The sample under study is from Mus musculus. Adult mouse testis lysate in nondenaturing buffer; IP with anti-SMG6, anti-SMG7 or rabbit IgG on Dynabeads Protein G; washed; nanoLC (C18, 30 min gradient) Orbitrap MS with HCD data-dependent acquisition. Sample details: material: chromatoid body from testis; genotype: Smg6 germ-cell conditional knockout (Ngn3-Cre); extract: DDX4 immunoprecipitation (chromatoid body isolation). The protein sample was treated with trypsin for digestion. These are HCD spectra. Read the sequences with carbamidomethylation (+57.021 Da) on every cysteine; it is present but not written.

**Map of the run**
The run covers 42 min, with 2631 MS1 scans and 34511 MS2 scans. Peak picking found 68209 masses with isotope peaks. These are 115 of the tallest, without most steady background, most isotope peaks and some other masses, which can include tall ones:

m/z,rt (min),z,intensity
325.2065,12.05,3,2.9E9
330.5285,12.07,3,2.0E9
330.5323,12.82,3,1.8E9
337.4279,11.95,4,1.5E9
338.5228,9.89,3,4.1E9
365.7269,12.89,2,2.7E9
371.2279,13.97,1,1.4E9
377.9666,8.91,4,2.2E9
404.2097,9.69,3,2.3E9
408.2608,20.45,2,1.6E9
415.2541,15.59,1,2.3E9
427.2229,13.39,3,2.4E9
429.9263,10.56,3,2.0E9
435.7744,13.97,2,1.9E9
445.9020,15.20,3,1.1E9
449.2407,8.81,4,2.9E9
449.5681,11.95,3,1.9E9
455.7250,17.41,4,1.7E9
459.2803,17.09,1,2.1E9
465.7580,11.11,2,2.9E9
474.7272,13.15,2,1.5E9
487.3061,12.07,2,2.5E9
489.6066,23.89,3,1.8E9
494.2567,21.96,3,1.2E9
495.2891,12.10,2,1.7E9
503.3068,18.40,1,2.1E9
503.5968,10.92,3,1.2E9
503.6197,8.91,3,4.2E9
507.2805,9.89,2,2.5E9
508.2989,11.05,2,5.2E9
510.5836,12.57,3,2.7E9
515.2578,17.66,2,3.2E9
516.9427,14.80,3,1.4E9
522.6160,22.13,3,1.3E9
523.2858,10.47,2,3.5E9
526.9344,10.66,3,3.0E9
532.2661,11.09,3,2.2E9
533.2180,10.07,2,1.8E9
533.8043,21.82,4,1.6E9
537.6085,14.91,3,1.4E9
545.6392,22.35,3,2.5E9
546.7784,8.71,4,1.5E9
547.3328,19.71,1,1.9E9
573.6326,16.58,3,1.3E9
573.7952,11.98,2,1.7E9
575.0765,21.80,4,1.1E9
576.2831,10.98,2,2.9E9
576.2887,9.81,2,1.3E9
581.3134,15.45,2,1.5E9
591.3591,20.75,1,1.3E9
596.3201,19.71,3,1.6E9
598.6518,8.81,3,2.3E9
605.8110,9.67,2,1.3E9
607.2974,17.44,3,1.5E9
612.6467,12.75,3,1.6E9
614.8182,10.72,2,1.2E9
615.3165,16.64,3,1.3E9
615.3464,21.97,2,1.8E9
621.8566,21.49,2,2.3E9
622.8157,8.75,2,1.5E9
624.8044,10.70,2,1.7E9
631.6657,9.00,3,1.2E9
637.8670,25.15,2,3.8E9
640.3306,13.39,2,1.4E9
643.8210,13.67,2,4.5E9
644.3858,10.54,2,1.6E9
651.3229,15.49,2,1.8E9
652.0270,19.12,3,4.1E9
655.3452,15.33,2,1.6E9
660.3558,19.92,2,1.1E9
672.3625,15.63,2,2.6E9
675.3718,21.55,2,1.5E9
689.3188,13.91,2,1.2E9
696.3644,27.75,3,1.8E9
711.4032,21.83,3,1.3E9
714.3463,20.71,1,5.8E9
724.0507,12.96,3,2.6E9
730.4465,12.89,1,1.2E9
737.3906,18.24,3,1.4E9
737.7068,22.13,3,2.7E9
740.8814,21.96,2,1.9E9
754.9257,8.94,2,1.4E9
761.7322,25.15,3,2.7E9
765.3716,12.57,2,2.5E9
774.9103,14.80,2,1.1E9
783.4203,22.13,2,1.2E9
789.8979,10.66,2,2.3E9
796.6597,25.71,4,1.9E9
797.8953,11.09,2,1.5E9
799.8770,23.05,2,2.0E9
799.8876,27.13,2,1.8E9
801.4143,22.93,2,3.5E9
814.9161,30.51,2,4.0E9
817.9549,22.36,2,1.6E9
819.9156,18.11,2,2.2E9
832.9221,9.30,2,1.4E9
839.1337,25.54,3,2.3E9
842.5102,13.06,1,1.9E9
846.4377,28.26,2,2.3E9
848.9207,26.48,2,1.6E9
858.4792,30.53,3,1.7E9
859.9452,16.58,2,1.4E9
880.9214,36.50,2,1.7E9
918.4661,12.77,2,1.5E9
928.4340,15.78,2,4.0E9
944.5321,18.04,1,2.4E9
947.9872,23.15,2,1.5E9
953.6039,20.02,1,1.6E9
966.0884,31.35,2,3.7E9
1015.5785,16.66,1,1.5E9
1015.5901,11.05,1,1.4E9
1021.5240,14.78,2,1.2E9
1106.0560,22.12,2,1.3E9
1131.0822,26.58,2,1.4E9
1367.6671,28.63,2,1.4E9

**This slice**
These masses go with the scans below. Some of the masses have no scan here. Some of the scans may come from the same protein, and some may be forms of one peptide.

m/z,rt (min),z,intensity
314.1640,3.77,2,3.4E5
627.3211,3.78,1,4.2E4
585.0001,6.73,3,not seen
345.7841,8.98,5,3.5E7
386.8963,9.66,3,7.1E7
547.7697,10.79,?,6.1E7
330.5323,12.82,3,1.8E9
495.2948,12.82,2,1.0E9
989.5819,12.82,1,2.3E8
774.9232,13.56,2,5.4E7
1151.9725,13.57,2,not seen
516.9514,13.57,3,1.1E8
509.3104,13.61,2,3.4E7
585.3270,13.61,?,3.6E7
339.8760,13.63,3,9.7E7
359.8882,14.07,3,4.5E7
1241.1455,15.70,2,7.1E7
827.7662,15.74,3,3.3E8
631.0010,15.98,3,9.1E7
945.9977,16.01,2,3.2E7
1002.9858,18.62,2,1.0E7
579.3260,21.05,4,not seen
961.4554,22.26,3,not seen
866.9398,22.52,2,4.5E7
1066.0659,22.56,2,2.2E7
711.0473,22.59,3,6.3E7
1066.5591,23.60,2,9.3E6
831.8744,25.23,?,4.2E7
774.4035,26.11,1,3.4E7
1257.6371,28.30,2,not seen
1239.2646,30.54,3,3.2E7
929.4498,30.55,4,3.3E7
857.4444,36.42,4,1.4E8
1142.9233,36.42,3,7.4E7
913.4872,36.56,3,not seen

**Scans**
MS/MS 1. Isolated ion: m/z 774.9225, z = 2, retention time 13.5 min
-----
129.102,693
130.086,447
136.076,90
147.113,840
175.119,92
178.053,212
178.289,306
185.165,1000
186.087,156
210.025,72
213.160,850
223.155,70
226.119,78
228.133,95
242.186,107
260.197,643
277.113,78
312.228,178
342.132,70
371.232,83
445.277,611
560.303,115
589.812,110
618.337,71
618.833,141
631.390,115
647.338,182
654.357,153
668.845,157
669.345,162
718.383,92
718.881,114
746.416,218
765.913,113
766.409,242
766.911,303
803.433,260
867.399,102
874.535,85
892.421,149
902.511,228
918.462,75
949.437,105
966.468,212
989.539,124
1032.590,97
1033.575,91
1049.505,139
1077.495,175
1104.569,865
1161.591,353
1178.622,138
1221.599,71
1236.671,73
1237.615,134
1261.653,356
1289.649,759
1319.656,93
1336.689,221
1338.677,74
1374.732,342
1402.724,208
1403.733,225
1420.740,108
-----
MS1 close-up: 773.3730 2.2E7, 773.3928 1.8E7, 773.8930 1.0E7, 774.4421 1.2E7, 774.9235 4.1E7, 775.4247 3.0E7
Fragment ions:
  147.113 y1
  260.197 y2
  445.277 y4
  560.303 y5
  647.338 y6
  918.462 y9
  1237.615 y11
  1336.689 y12
  668.845 y12++
  718.383 y13++
  213.160 b2
  312.228 b3
  631.390 b5
  746.416 b6
  803.433 b7
  902.511 b8
  989.539 b9
  1104.569 b10
  1161.591 b11
  1289.649 b12
  1402.724 b13
  129.102 y1-H2O
  130.086 y1-NH3
  242.186 y2-H2O
  371.232 y3-NH3
  1319.656 y12-NH3
  185.165 a2
  1261.653 a12
  1374.732 a13
  765.913 precursor-H2O++
  766.409 precursor-NH3++
  186.087 GQ internal
  136.076 Y immonium
  669.345 y12++ isotope
  718.881 y13++ isotope
  766.911 precursor-NH3++ isotope
  1403.733 b13 isotope
Match: IVVYRDGVSDGQLK [0.99]
Protein: Piwi-like protein 2 (Piwil2, Q8CDG1)

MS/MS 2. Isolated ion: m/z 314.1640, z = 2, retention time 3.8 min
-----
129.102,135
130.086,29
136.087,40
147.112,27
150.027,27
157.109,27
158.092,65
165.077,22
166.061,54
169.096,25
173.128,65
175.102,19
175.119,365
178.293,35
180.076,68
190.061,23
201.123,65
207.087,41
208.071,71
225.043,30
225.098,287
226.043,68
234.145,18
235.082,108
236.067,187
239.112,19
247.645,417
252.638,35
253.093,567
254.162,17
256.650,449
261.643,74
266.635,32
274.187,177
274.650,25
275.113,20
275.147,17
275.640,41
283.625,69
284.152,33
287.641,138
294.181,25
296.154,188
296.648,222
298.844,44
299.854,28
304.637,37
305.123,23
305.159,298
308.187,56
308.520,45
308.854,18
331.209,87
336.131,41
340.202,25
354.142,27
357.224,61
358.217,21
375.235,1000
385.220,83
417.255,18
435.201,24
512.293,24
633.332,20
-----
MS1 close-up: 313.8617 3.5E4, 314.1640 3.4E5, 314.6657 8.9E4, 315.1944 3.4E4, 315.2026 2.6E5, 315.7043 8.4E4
Fragment ions:
  175.119 y1
  274.187 y2
  331.209 y3
  354.142 b5
  157.109 y1-H2O
  158.092 y1-NH3
  336.131 b5-H2O
  435.201 b6-H2O
  305.159 precursor-H2O++
Match: [Gln->pyro-Glu]-QAGGGVR [0.90]
Protein: Solute carrier family 12 member 2 (Slc12a2, P55012)

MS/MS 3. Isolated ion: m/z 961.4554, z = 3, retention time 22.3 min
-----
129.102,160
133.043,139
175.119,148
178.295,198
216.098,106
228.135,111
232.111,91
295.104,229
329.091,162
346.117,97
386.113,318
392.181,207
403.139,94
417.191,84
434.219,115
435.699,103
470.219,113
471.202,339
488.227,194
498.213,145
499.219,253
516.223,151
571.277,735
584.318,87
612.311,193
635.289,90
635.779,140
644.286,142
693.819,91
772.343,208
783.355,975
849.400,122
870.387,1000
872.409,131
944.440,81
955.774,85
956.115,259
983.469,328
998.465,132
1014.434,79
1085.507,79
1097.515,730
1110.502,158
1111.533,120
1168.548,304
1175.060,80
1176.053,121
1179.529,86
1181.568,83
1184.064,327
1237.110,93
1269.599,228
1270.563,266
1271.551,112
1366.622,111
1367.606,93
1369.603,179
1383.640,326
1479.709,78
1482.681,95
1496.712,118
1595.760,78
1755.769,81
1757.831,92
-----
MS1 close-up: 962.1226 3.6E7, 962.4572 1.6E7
Fragment ions:
  175.119 y1
  434.219 y3
  571.277 y4
  783.355 y6
  392.181 y6++
  870.387 y7
  435.699 y7++
  983.469 y8
  1097.515 y9
  1168.548 y10
  1269.599 y11
  1383.640 y12
  1496.712 y13
  1184.064 y20++
  346.117 b3
  403.139 b4
  516.223 b5
  644.286 b11++
  693.819 b12++
  417.191 y3-NH3
  1366.622 y12-NH3
  1479.709 y13-NH3
  1175.060 y20-H2O++
  329.091 b3-NH3
  386.113 b4-NH3
  498.213 b5-H2O
  1110.502 b10-NH3
  1369.603 b12-NH3
  1482.681 b13-NH3
  998.465 b18-NH3++
  488.227 a5
  955.774 precursor-NH3+++
  216.098 NT internal
  228.135 LN internal
  612.311 PTHYI internal
  772.343 PTHYIC internal
  133.043 C(cam) immonium
  956.115 precursor-NH3+++ isotope
Match: QGCGIPTHYICVLNTANLSPDHMQR [0.99]
Protein: Piwi-like protein 2 (Piwil2, Q8CDG1)

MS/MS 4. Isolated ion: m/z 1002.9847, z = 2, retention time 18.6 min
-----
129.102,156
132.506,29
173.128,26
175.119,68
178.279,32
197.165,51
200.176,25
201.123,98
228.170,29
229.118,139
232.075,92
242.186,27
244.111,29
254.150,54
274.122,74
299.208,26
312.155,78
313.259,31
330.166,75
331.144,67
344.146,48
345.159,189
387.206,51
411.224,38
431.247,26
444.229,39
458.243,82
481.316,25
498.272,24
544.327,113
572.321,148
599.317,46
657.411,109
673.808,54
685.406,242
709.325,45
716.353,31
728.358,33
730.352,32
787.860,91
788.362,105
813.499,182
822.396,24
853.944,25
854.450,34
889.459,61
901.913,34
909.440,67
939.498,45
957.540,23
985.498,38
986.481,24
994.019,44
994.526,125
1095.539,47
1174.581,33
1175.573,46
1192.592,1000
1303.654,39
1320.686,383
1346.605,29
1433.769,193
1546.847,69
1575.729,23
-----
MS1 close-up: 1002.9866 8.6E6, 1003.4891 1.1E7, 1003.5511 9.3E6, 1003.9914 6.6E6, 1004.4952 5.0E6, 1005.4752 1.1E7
Fragment ions:
  431.247 y4
  229.118 b2
  330.166 b3
  1346.605 b12
  673.808 b12++
  730.352 b13++
  787.860 b14++
  901.913 b16++
  312.155 b3-H2O
  411.224 b4-H2O
  201.123 a2
  788.362 b14++ isotope
Match: VETVKSDNKDDDIDIDAI [0.90]
Protein: Eukaryotic translation initiation factor 5 (Eif5, P59325)
Likely also present: KVACLIKPSVSISFNGER (2+, m/z 1003.05): y1 175.119, b2 228.170, b3 299.208, b5 572.321, b6 685.406, y6 709.325, b7 813.499, y8 909.440, y10 1095.539, y11 1192.592, y12 1320.686, y13 1433.769, y14 1546.847

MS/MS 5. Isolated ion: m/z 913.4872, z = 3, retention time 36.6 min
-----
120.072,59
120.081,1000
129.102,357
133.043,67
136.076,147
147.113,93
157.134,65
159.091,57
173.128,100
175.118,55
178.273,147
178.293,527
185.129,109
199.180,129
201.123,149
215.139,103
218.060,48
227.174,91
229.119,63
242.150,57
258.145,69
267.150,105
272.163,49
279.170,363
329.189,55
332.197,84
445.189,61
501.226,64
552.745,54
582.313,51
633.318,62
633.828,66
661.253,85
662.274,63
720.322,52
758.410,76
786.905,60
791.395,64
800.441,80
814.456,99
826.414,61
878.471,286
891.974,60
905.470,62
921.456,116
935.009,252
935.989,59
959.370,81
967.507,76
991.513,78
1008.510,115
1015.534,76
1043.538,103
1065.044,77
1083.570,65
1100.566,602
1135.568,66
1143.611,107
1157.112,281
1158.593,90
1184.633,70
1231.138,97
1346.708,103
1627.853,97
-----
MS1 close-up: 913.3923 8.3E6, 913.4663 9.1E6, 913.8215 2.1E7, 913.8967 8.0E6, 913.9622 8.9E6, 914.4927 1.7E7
Fragment ions:
  279.170 y2
  185.129 b2
  332.197 b3
  1346.708 b12
  814.456 b15++
  878.471 b16++
  935.009 b17++
  1043.538 b19++
  1100.566 b20++
  1157.112 b21++
  157.134 a2
  173.128 LS-CO internal
  199.180 IL-CO internal
  201.123 LS internal
  218.060 CG internal
  227.174 IL internal
  242.150 QI internal
  258.145 LSG internal
  445.189 LCGN internal
  120.081 F immonium
  133.043 C(cam) immonium
Match: LAFLSGQILHHEPAIQLCGNLFFL [0.90]
Protein: Piwi-like protein 2 (Piwil2, Q8CDG1)

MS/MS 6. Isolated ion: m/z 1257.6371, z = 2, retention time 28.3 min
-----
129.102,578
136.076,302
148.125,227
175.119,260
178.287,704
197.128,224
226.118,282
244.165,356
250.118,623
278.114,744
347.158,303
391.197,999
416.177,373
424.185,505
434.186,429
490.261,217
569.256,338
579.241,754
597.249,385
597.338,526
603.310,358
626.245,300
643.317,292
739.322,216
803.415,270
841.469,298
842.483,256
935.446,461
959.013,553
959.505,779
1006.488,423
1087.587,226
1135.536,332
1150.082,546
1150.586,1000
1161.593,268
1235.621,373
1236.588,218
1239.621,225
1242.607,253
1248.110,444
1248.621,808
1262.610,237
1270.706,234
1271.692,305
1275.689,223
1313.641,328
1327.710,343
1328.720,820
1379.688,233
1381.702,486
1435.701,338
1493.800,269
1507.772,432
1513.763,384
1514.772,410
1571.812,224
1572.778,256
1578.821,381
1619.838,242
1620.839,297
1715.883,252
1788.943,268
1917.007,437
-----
Fragment ions:
  244.165 y2
  597.338 y5
  959.505 y8
  1087.587 y9
  1381.702 y11
  278.114 b2
  391.197 b3
  490.261 b4
  129.102 y1-H2O
  1262.610 b11-NH3
  250.118 a2
  1248.110 precursor-H2O++
  1248.621 precursor-NH3++
  136.076 Y immonium
Match: NYIVEDGDIIFFKFNTPQQPK as its M+1 isotope [0.90]
Protein: Obg-like ATPase 1 (Ola1, Q9CZ30)

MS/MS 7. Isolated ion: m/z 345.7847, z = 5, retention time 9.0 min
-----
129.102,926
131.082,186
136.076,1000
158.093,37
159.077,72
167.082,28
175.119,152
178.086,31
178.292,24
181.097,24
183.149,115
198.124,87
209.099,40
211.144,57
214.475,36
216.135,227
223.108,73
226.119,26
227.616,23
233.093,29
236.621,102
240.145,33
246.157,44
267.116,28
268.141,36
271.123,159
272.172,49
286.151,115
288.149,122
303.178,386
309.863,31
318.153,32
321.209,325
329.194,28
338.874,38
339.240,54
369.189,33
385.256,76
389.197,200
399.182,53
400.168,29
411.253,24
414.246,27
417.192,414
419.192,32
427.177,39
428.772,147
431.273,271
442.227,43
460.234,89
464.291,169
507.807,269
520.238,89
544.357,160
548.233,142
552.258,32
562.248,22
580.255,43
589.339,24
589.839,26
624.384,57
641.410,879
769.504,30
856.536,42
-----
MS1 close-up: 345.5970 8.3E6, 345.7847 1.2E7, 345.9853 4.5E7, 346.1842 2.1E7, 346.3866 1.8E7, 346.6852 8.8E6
Fragment ions:
  175.119 y1
  246.157 y2
  303.178 y3
  431.273 y4
  544.357 y5
  641.410 y6
  321.209 y6++
  214.475 y6+++
  769.504 y7
  385.256 y7++
  856.536 y8
  428.772 y8++
  464.291 y9++
  309.863 y9+++
  507.807 y10++
  338.874 y10+++
  589.339 y11++
  288.149 b2
  417.192 b3
  209.099 b3++
  548.233 b4
  158.093 y1-NH3
  286.151 y3-NH3
  414.246 y4-NH3
  624.384 y6-NH3
  271.123 b2-NH3
  399.182 b3-H2O
  400.168 b3-NH3
  389.197 a3
  520.238 a4
  131.082 SA-CO internal
  159.077 SA internal
  183.149 PL-CO internal
  198.124 SK-H2O internal
  211.144 PL internal
  216.135 SK internal
  339.240 KPL internal
  580.255 REMY internal
  136.076 Y immonium
  589.839 y11++ isotope
Match: MREMYSASKPLKGAR [0.99]
Protein: Adenosylhomocysteinase (Ahcy, P50247)

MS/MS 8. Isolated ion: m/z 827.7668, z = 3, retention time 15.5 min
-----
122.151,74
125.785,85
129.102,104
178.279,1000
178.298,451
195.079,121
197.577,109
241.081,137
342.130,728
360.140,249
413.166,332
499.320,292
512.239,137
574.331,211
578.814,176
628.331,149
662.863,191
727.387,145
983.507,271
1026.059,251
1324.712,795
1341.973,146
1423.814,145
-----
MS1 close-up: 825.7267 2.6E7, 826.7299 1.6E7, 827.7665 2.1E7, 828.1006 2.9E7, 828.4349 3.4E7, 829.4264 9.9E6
Fragment ions:
  574.331 y5
  578.814 y10++
  1324.712 y12
  662.863 y12++
  1026.059 y20++
  360.140 b3
  241.081 b2-H2O
  342.130 b3-H2O
  413.166 b4-H2O
Match: [Acetyl]-SETAPAASSTLVPAPVEEKPSSKR [0.90]
Protein: a variant or close relative of Histone H1t (H1-6, Q07133)

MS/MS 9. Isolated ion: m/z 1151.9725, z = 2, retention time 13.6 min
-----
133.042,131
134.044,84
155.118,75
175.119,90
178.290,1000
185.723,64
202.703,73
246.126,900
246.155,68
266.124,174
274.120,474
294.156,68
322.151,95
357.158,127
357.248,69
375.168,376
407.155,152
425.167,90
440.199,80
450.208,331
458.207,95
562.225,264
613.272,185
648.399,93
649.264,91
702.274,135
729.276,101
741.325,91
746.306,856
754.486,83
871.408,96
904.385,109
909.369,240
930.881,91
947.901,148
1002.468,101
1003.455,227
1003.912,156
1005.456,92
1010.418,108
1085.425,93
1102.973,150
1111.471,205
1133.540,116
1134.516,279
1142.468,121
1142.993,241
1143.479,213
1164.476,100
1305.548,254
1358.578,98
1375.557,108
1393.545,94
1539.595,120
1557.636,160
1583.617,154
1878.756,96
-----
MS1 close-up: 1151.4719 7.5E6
Fragment ions: -
Match: no peptide assigned
Part of the spectrum fits: CLTTNEYDGHTTYPSHQYD (2+, m/z 1151.47): y1 134.044, b2 274.120, b3 375.168, y3 425.167, y4 562.225, y6 746.306, y7 909.369, y8 1010.418, y9 1111.471, y11 1305.548

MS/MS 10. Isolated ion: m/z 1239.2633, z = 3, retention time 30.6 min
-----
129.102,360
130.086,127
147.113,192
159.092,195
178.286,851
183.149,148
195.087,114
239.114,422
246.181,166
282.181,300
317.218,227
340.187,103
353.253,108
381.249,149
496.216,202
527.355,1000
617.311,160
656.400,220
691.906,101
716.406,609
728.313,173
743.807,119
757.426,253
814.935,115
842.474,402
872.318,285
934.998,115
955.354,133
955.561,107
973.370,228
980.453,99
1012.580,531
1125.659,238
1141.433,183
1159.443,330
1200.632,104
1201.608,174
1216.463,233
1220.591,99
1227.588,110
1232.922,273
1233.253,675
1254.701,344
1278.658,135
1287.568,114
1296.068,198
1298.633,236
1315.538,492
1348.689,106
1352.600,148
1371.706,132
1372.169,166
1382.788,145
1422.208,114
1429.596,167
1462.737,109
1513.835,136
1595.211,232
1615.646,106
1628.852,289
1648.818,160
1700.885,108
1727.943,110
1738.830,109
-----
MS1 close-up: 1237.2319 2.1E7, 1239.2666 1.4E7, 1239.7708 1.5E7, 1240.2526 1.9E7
Fragment ions:
  147.113 y1
  246.181 y2
  317.218 y3
  527.355 y5
  656.400 y6
  842.474 y7
  955.561 y8
  1012.580 y9
  1125.659 y10
  1254.701 y11
  1382.788 y12
  691.906 y12++
  1513.835 y13
  757.426 y13++
  1628.852 y14
  814.935 y14++
  1727.943 y15
  1200.632 y22++
  1278.658 y24++
  1371.706 y25++
  1422.208 y26++
  1738.830 y31++
  239.114 b2
  496.216 b4
  872.318 b7
  973.370 b8
  1159.443 b9
  1216.463 b10
  1315.538 b11
  1429.596 b12
  743.807 b13++
  1615.646 b14
  129.102 y1-H2O
  130.086 y1-NH3
  955.354 b8-H2O
  1141.433 b9-H2O
  1232.922 precursor-H2O+++
  1233.253 precursor-NH3+++
  282.181 PLA internal
  340.187 EPL internal
  381.249 PLAV internal
  159.092 W immonium
Match: HTQESCETWGVNGETGTLVDMKELGIWEPLAVK as its M+1 isotope [0.99]
Protein: T-complex protein 1 subunit gamma (Cct3, P80318)

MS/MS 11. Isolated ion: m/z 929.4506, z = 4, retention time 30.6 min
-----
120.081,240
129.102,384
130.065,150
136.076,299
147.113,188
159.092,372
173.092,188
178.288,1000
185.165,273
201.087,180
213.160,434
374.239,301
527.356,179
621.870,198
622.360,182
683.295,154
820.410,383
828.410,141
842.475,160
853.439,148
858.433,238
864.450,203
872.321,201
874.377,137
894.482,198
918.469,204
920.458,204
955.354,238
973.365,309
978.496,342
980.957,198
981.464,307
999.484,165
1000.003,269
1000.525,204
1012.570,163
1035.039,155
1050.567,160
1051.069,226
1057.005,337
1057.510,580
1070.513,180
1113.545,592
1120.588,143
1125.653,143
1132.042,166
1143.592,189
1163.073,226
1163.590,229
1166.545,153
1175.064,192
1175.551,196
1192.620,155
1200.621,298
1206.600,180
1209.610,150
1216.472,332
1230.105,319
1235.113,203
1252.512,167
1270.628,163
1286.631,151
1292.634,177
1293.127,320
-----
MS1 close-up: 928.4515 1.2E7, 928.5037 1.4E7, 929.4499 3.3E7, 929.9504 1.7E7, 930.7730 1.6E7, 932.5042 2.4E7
Fragment ions:
  147.113 y1
  527.356 y5
  842.475 y7
  1012.570 y9
  1125.653 y10
  1050.567 y19++
  1143.592 y21++
  1200.621 y22++
  872.321 b7
  973.365 b8
  1216.472 b10
  129.102 y1-H2O
  955.354 b8-H2O
  159.092 W immonium
  1051.069 y19++ isotope
Match: HTQESCETWGVNGETGTLVDMKELGIWEPLAVK [0.90]
Protein: T-complex protein 1 subunit gamma (Cct3, P80318)

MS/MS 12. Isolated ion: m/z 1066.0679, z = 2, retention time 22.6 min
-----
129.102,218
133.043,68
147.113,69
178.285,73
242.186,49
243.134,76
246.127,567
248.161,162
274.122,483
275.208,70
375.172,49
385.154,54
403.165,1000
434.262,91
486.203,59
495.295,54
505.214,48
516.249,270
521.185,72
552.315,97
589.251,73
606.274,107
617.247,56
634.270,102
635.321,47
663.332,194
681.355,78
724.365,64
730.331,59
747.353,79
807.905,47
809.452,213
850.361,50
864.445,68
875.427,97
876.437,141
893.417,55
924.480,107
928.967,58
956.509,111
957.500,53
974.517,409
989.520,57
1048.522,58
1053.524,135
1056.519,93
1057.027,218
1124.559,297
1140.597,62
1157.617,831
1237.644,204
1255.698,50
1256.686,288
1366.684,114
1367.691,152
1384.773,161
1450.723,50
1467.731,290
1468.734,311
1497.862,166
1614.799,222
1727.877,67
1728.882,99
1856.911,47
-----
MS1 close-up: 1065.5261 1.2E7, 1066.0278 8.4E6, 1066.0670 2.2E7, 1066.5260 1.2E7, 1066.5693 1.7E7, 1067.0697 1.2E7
Fragment ions:
  147.113 y1
  248.161 y2
  434.262 y4
  663.332 y6
  876.437 y8
  989.520 y9
  1157.617 y11
  1256.686 y12
  1384.773 y13
  1497.862 y14
  521.185 b5
  634.270 b6
  747.353 b7
  974.517 b9
  1255.698 b12
  129.102 y1-H2O
  1140.597 y11-NH3
  617.247 b6-NH3
  730.331 b7-NH3
  956.509 b9-H2O
  957.500 b9-NH3
  606.274 a6
  495.295 PAINV internal
Match: MMSNGILKVPAINVNDSVTK [0.99]
Protein: Adenosylhomocysteinase (Ahcy, P50247)
Likely also present: CLELFTELAEDKENYKK (2+, m/z 1065.53): b2 274.122, y2 275.208, b3 403.165, b4 516.249, y4 552.315, y5 681.355, y6 809.452, y7 924.480, y8 1053.524, y9 1124.559, y10 1237.644, y11 1366.684, y12 1467.731, y13 1614.799, y14 1727.877

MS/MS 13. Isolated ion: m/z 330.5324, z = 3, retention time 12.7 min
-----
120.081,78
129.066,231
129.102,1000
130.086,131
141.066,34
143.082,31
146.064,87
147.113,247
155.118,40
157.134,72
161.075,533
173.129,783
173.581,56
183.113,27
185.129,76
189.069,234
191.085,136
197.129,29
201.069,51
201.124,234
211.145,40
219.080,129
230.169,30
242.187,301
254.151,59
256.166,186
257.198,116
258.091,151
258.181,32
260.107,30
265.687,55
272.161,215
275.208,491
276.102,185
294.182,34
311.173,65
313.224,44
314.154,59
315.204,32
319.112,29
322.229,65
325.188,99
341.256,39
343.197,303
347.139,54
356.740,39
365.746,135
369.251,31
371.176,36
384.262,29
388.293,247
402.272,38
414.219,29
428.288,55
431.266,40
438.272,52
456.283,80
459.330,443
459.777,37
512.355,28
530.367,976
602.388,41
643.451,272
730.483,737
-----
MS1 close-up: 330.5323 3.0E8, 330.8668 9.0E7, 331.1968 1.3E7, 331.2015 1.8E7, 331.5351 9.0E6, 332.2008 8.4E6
Fragment ions:
  147.113 y1
  275.208 y2
  388.293 y3
  459.330 y4
  230.169 y4++
  530.367 y5
  265.687 y5++
  643.451 y6
  322.229 y6++
  730.483 y7
  365.746 y7++
  431.266 y8++
  459.777 y9++
  129.066 b2
  260.107 b3
  347.139 b4
  129.102 y1-H2O
  130.086 y1-NH3
  257.198 y2-H2O
  258.181 y2-NH3
  356.740 y7-H2O++
  143.082 AA internal
  157.134 LA-CO internal
  161.075 GM-CO internal
  173.129 SL-CO internal
  183.113 SL-H2O internal
  185.129 LA internal
  189.069 GM internal
  191.085 MS-CO internal
  201.069 MS-H2O internal
  201.124 SL internal
  219.080 MS internal
  242.187 LK internal
  254.151 SLA-H2O internal
  256.166 LAA internal
  258.091 GMS-H2O internal
  272.161 SLA internal
  276.102 GMS internal
  313.224 ALK internal
  343.197 SLAA internal
  369.251 LAAL internal
  384.262 AALK internal
Match: AGMSLAALKK [0.99]
Protein: Histone H1t (H1-6, Q07133)

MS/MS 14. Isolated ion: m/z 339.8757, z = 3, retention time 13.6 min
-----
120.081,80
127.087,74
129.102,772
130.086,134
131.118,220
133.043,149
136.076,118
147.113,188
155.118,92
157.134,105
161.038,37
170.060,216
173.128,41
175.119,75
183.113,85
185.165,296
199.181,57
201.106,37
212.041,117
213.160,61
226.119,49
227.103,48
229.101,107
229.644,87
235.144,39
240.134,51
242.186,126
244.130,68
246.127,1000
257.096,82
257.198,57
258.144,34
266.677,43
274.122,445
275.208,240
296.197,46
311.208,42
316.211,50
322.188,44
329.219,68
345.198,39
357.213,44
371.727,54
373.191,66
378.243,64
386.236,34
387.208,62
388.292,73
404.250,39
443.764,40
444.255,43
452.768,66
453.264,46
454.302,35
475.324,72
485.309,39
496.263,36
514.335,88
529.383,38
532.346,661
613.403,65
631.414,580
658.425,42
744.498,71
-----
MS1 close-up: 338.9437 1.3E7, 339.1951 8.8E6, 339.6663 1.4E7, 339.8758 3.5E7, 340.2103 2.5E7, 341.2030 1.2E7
Fragment ions:
  147.113 y1
  275.208 y2
  388.292 y3
  475.324 y4
  532.346 y5
  266.677 y5++
  631.414 y6
  316.211 y6++
  744.498 y7
  452.768 y8++
  274.122 b2
  387.208 b3
  129.102 y1-H2O
  130.086 y1-NH3
  257.198 y2-H2O
  514.335 y5-H2O
  613.403 y6-H2O
  443.764 y8-H2O++
  444.255 y8-NH3++
  246.127 a2
  185.165 LV-CO internal
  213.160 LV internal
  226.119 VGS-H2O internal
  240.134 GSL-H2O internal
  242.186 LK internal
  244.130 VGS internal
  258.144 GSL internal
  311.208 SLK-H2O internal
  329.219 SLK internal
  357.213 LVGS internal
  373.191 CLV internal
  133.043 C(cam) immonium
Match: LCLVGSLKK [0.99]
Protein: Piwi-like protein 2 (Piwil2, Q8CDG1)

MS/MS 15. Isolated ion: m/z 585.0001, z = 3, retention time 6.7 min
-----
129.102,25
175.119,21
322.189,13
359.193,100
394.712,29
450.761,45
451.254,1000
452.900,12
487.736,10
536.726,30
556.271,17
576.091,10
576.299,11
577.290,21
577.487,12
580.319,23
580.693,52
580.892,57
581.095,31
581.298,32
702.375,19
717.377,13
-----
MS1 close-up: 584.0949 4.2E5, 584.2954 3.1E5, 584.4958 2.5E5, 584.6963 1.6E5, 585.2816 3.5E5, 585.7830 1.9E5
Fragment ions: -
Match: no peptide assigned

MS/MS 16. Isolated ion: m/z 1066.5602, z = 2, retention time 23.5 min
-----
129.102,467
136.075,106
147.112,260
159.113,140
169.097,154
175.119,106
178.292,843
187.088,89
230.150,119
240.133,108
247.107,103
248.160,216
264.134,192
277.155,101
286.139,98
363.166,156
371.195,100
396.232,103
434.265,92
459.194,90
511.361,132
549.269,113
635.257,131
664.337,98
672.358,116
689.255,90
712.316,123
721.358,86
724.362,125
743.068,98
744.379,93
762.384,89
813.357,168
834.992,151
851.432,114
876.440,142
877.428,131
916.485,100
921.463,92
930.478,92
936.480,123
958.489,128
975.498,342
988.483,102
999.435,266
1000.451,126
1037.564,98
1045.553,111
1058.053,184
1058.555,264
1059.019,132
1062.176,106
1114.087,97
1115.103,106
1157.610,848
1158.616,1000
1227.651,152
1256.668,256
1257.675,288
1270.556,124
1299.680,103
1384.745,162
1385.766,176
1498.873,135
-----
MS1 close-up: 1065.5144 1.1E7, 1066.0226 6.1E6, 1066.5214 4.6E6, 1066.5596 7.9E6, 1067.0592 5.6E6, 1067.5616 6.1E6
Fragment ions:
  147.112 y1
  248.160 y2
  434.265 y4
  1157.610 y11
  635.257 b6
  876.440 b8
  975.498 b9
  1256.668 b12
  129.102 y1-H2O
  230.150 y2-H2O
  744.379 y7-H2O
  1058.053 precursor-NH3++
  286.139 N[Deamidated]GI internal
  1058.555 precursor-NH3++ isotope
  1158.616 y11 isotope
  1257.675 b12 isotope
Match: MMSN[Deamidated]GILKVPAINVNDSVTK [0.40]
Protein: Adenosylhomocysteinase (Ahcy, P50247), if the peptide is right

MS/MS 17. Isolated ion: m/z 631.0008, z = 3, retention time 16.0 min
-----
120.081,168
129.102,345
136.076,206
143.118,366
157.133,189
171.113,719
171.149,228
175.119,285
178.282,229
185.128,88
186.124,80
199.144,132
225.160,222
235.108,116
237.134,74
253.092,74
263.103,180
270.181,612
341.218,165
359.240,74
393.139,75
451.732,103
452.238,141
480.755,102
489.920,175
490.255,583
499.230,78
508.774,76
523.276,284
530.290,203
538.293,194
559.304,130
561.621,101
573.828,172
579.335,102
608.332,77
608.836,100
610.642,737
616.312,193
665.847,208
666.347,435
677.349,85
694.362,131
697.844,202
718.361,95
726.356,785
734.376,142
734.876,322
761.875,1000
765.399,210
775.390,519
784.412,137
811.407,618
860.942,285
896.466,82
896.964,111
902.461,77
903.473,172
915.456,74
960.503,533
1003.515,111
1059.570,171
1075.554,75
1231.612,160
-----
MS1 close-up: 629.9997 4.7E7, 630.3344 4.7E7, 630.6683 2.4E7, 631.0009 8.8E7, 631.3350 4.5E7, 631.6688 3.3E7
Fragment ions:
  175.119 y1
  359.240 y3
  718.361 y6
  775.390 y7
  903.473 y8
  960.503 y9
  480.755 y9++
  1059.570 y10
  530.290 y10++
  1231.612 y12
  616.312 y12++
  697.844 y13++
  726.356 y14++
  761.875 y15++
  811.407 y16++
  860.942 y17++
  896.466 y18++
  171.113 b2
  270.181 b3
  143.118 a2
  157.133 AL-CO internal
  171.149 VV-CO internal
  185.128 AL internal
  186.124 GK internal
  199.144 VV internal
  341.218 AVVA internal
  393.139 GYGD internal
  136.076 Y immonium
  896.964 y18++ isotope
Match: VAVVAGYGDVGKGCAQALR [0.99]
Protein: Adenosylhomocysteinase (Ahcy, P50247)

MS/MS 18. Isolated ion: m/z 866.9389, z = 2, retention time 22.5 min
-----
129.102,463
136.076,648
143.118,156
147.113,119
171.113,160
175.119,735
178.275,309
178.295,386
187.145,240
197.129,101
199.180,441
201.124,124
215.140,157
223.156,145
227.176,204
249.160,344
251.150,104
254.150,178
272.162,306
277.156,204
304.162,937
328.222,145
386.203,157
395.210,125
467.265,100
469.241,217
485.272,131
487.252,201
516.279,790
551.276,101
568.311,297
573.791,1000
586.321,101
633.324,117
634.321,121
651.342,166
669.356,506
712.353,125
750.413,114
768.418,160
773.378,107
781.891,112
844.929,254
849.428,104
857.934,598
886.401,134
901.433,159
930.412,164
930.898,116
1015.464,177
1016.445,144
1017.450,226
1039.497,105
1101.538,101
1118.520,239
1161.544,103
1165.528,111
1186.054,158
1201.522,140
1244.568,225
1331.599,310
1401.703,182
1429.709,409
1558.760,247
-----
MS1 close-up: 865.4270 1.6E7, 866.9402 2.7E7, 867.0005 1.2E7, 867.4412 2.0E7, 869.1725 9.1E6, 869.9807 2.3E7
Fragment ions:
  175.119 y1
  304.162 y2
  633.324 y5
  516.279 y8++
  573.791 y9++
  781.891 y13++
  171.113 b2
  272.162 b3
  1429.709 b13
  1558.760 b14
  901.433 y7-NH3
  1244.568 y10-NH3
  1331.599 y11-NH3
  773.378 y13-NH3++
  254.150 b3-H2O
  143.118 a2
  857.934 precursor-H2O++
  187.145 LT-CO internal
  197.129 LT-H2O internal
  201.124 LS internal
  215.140 LT internal
  328.222 LTL internal
Match: GLTLSDDLERTVEER [0.99]
Protein: Eukaryotic translation initiation factor 5 (Eif5, P59325)

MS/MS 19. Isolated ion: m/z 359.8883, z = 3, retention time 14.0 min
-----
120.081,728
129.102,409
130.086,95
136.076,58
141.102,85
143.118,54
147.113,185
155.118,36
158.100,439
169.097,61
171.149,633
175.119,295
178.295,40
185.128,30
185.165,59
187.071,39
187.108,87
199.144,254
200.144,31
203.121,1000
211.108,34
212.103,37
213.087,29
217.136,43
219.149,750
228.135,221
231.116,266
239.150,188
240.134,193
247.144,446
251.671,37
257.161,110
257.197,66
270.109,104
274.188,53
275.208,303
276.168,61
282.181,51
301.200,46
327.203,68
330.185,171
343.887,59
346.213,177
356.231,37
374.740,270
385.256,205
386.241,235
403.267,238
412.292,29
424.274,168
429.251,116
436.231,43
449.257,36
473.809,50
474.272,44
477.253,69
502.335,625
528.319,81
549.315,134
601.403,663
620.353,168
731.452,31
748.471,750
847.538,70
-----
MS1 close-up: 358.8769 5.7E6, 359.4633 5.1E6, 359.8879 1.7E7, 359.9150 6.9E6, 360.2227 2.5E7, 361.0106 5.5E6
Fragment ions:
  147.113 y1
  275.208 y2
  403.267 y3
  502.335 y4
  251.671 y4++
  601.403 y5
  748.471 y6
  374.740 y6++
  847.538 y7
  424.274 y7++
  473.809 y8++
  231.116 b2
  330.185 b3
  477.253 b4
  129.102 y1-H2O
  130.086 y1-NH3
  257.197 y2-H2O
  385.256 y3-H2O
  386.241 y3-NH3
  731.452 y6-NH3
  203.121 a2
  449.257 a4
  171.149 VV-CO internal
  199.144 VV internal
  219.149 VF-CO internal
  228.135 VQ internal
  247.144 VF internal
  257.161 QK internal
  327.203 VVQ internal
  346.213 VVF internal
  356.231 VQK internal
  474.272 FVVQ internal
  120.081 F immonium
Match: MVVFVVQKK [0.99]
Protein: Piwi-like protein 2 (Piwil2, Q8CDG1)

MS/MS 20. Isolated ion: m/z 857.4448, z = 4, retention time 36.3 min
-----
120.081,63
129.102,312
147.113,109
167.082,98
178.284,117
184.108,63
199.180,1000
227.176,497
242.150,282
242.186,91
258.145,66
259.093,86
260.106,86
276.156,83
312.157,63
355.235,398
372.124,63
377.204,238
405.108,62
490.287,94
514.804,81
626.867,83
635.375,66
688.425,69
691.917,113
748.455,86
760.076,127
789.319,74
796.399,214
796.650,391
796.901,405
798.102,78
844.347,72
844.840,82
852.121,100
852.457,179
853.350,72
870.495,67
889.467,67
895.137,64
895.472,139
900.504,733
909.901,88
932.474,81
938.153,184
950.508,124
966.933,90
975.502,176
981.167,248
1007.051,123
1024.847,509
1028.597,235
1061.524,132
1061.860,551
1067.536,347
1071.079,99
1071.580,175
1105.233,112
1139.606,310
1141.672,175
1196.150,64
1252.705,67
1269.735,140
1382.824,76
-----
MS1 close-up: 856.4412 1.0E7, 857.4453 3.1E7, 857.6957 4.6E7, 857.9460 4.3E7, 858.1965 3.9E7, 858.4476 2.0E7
Fragment ions:
  147.113 y1
  276.156 y2
  377.204 y3
  490.287 y4
  688.425 y6
  900.504 y8
  1028.597 y9
  514.804 y9++
  1141.672 y10
  1269.735 y11
  635.375 y11++
  1382.824 y12
  691.917 y12++
  748.455 y13++
  870.495 y15++
  950.508 y16++
  1007.051 y17++
  1071.079 y18++
  1139.606 y19++
  760.076 y19+++
  1196.150 y20++
  852.121 y21+++
  895.137 y22+++
  938.153 y23+++
  981.167 y24+++
  1024.847 y25+++
  1067.536 y26+++
  1105.233 y27+++
  227.176 b2
  355.235 b3
  129.102 y1-H2O
  258.145 y2-H2O
  1252.705 y11-NH3
  626.867 y11-NH3++
  199.180 a2
  242.150 LQ internal
  242.186 LK internal
  259.093 EE internal
  260.106 QM internal
  312.157 PDV internal
  405.108 CED internal
  852.457 y21+++ isotope
  895.472 y22+++ isotope
  1071.580 y18++ isotope
Match: ILQMEEEYIHQLCEDIIQLKPDVVITEK [0.99]
Protein: T-complex protein 1 subunit gamma (Cct3, P80318)

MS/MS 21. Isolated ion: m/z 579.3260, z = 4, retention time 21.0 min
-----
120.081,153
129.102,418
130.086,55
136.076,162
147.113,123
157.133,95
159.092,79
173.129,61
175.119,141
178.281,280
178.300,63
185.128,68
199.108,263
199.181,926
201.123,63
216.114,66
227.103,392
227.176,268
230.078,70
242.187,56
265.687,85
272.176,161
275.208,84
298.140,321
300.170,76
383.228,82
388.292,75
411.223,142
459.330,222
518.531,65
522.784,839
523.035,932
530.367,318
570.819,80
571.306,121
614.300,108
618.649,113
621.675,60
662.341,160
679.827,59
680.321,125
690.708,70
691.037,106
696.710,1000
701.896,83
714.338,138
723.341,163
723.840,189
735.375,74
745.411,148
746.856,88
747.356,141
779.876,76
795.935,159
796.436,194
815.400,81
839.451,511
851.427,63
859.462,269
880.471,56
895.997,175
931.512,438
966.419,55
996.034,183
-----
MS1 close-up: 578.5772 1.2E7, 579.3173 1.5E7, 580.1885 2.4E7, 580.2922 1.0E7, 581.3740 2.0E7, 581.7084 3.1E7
Against scan 13, this peptide measures about 1324.70 Da heavier. The peaks in common include that scan's y1, y2, y3, y4, y5 and y5++.
Fragment ions:
  147.113 y1
  275.208 y2
  388.292 y3
  459.330 y4
  530.367 y5
  265.687 y5++
  701.896 y13++
  745.411 y14++
  795.935 y15++
  839.451 y16++
  895.997 y17++
  931.512 y18++
  996.034 y19++
  696.710 y20+++
  522.784 y20++++
  227.176 b2
  129.102 y1-H2O
  130.086 y1-NH3
  199.181 a2
  298.140 PEA internal
  411.223 IPEA internal
  523.035 y20++++ isotope
  796.436 y15++ isotope
Match: LIPEALSTSQERAGMSLAALKK [0.99]
Protein: Histone H1t (H1-6, Q07133)

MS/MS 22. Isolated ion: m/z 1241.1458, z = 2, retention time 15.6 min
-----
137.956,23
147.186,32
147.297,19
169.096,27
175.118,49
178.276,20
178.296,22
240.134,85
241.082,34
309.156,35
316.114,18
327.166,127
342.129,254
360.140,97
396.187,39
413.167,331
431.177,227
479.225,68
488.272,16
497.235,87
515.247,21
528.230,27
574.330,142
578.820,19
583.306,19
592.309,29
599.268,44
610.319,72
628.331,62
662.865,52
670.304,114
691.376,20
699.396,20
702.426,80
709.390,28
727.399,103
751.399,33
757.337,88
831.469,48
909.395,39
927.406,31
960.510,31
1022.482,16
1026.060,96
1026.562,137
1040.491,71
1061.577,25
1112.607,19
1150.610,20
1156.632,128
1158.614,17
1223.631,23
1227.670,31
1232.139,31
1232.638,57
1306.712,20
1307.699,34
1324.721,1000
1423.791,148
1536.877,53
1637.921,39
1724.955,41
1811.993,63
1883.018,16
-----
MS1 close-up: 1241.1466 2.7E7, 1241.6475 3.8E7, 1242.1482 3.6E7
Same neutral mass as scan 8, in a different charge state and at about the same time. Shared peaks include that scan's b3, y5, y12, y12++ and y20++.
Fragment ions:
  175.118 y1
  574.330 y5
  702.426 y6
  831.469 y7
  960.510 y8
  1156.632 y10
  1227.670 y11
  1324.721 y12
  662.865 y12++
  1423.791 y13
  1536.877 y14
  1637.921 y15
  1724.955 y16
  1811.993 y17
  1883.018 y18
  1026.060 y20++
  1061.577 y21++
  360.140 b3
  431.177 b4
  528.230 b5
  599.268 b6
  670.304 b7
  757.337 b8
  1306.712 y12-H2O
  1307.699 y12-NH3
  241.082 b2-H2O
  342.129 b3-H2O
  413.167 b4-H2O
  927.406 b10-H2O
  1040.491 b11-H2O
  1232.139 precursor-H2O++
  1232.638 precursor-NH3++
  169.096 AP internal
  240.134 APA internal
  327.166 PAAS internal
  515.247 PAASST internal
  583.306 PVEEK internal
  1026.562 y20++ isotope
Match: [Acetyl]-SETAPAASSTLVPAPVEEKPSSKR [0.99]
Protein: a variant or close relative of Histone H1t (H1-6, Q07133)

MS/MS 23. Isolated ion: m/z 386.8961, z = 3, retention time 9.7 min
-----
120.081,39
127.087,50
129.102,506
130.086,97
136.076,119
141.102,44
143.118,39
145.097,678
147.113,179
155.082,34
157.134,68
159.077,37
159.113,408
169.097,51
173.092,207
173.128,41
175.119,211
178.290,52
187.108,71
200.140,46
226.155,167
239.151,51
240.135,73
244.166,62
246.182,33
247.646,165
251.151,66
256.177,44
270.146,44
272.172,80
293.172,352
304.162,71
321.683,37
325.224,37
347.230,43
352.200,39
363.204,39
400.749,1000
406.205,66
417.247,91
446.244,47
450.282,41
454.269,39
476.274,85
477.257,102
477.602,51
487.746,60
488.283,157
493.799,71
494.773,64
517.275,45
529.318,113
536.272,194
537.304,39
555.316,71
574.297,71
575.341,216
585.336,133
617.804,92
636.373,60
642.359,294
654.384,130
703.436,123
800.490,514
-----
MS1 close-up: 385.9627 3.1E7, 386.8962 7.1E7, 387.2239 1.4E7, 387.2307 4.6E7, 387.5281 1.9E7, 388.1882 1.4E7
Fragment ions:
  147.113 y1
  246.182 y2
  347.230 y3
  476.274 y4
  575.341 y5
  703.436 y6
  800.490 y7
  400.749 y7++
  450.282 y8++
  493.799 y9++
  529.318 y10++
  173.092 b2
  129.102 y1-H2O
  130.086 y1-NH3
  155.082 b2-H2O
  145.097 a2
  159.077 AS internal
  159.113 SV-CO internal
  169.097 SV-H2O internal
  187.108 SV internal
  226.155 PK internal
  325.224 VPK internal
  454.269 PKVE internal
  555.316 PKVET internal
  654.384 PKVETV internal
Match: TASVPKVETVK [0.99]
Protein: Eukaryotic translation initiation factor 5 (Eif5, P59325)

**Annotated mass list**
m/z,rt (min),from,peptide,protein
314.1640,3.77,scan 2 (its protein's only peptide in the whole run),[Gln->pyro-Glu]-QAGGGVR,Slc12a2 (rests on one peptide)
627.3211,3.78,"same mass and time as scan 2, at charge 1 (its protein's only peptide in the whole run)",[Gln->pyro-Glu]-QAGGGVR,Slc12a2 (rests on one peptide)
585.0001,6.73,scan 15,unassigned,-
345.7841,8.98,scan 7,MREMYSASKPLKGAR,Ahcy
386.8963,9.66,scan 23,TASVPKVETVK,Eif5
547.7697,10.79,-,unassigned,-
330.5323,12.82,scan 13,AGMSLAALKK,H1-6
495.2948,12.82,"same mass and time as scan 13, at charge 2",AGMSLAALKK,H1-6
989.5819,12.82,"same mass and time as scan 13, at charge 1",AGMSLAALKK,H1-6
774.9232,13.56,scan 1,IVVYRDGVSDGQLK,Piwil2
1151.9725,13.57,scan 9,unassigned,-
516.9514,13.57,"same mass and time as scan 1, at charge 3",IVVYRDGVSDGQLK,Piwil2
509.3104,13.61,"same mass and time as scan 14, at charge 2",LCLVGSLKK,Piwil2
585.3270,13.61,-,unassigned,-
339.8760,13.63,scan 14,LCLVGSLKK,Piwil2
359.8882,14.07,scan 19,MVVFVVQKK,Piwil2
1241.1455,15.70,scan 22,[Acetyl]-SETAPAASSTLVPAPVEEKPSSKR,a variant or close relative of H1-6
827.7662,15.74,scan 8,[Acetyl]-SETAPAASSTLVPAPVEEKPSSKR,a variant or close relative of H1-6
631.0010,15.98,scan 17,VAVVAGYGDVGKGCAQALR,Ahcy
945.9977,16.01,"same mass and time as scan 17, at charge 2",VAVVAGYGDVGKGCAQALR,Ahcy
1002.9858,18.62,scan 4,VETVKSDNKDDDIDIDAI,Eif5
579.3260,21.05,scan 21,LIPEALSTSQERAGMSLAALKK,H1-6
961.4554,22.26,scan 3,QGCGIPTHYICVLNTANLSPDHMQR,Piwil2
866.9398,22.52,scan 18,GLTLSDDLERTVEER,Eif5
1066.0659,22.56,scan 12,MMSNGILKVPAINVNDSVTK,Ahcy
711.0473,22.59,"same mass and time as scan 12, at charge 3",MMSNGILKVPAINVNDSVTK,Ahcy
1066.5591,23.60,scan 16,MMSN[Deamidated]GILKVPAINVNDSVTK (only a guess),"Ahcy, if the peptide is right"
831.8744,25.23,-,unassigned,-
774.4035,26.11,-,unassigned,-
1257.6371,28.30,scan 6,NYIVEDGDIIFFKFNTPQQPK as its M+1 isotope,Ola1
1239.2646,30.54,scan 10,HTQESCETWGVNGETGTLVDMKELGIWEPLAVK as its M+1 isotope,Cct3
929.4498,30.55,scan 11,HTQESCETWGVNGETGTLVDMKELGIWEPLAVK,Cct3
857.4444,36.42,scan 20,ILQMEEEYIHQLCEDIIQLKPDVVITEK,Cct3
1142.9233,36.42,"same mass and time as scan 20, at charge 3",ILQMEEEYIHQLCEDIIQLKPDVVITEK,Cct3
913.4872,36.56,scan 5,LAFLSGQILHHEPAIQLCGNLFFL,Piwil2

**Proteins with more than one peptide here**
- Scans 1, 3, 5, 14 and 19: 5 peptides of Piwi-like protein 2 (Piwil2, Q8CDG1). These scans cover residues 788-796, 808-821, 845-853, 896-920 and 948-971 of its 971 residues.
- Scans 4, 18 and 23: 3 peptides of Eukaryotic translation initiation factor 5 (Eif5, P59325). These scans cover residues 223-237 and 406-429 of its 429 residues.
- Scans 7, 12 and 17: 3 peptides of Adenosylhomocysteinase (Ahcy, P50247). These scans cover residues 35-49, 167-186 and 215-233 of its 432 residues. Scan 16 may belong here too.
- Scans 8, 13, 21 and 22: 3 peptides of Histone H1t (H1-6, Q07133) or of its close relatives.
- Scans 10, 11 and 20: 2 peptides of T-complex protein 1 subunit gamma (Cct3, P80318). These scans cover residues 267-294 and 470-502 of its 545 residues.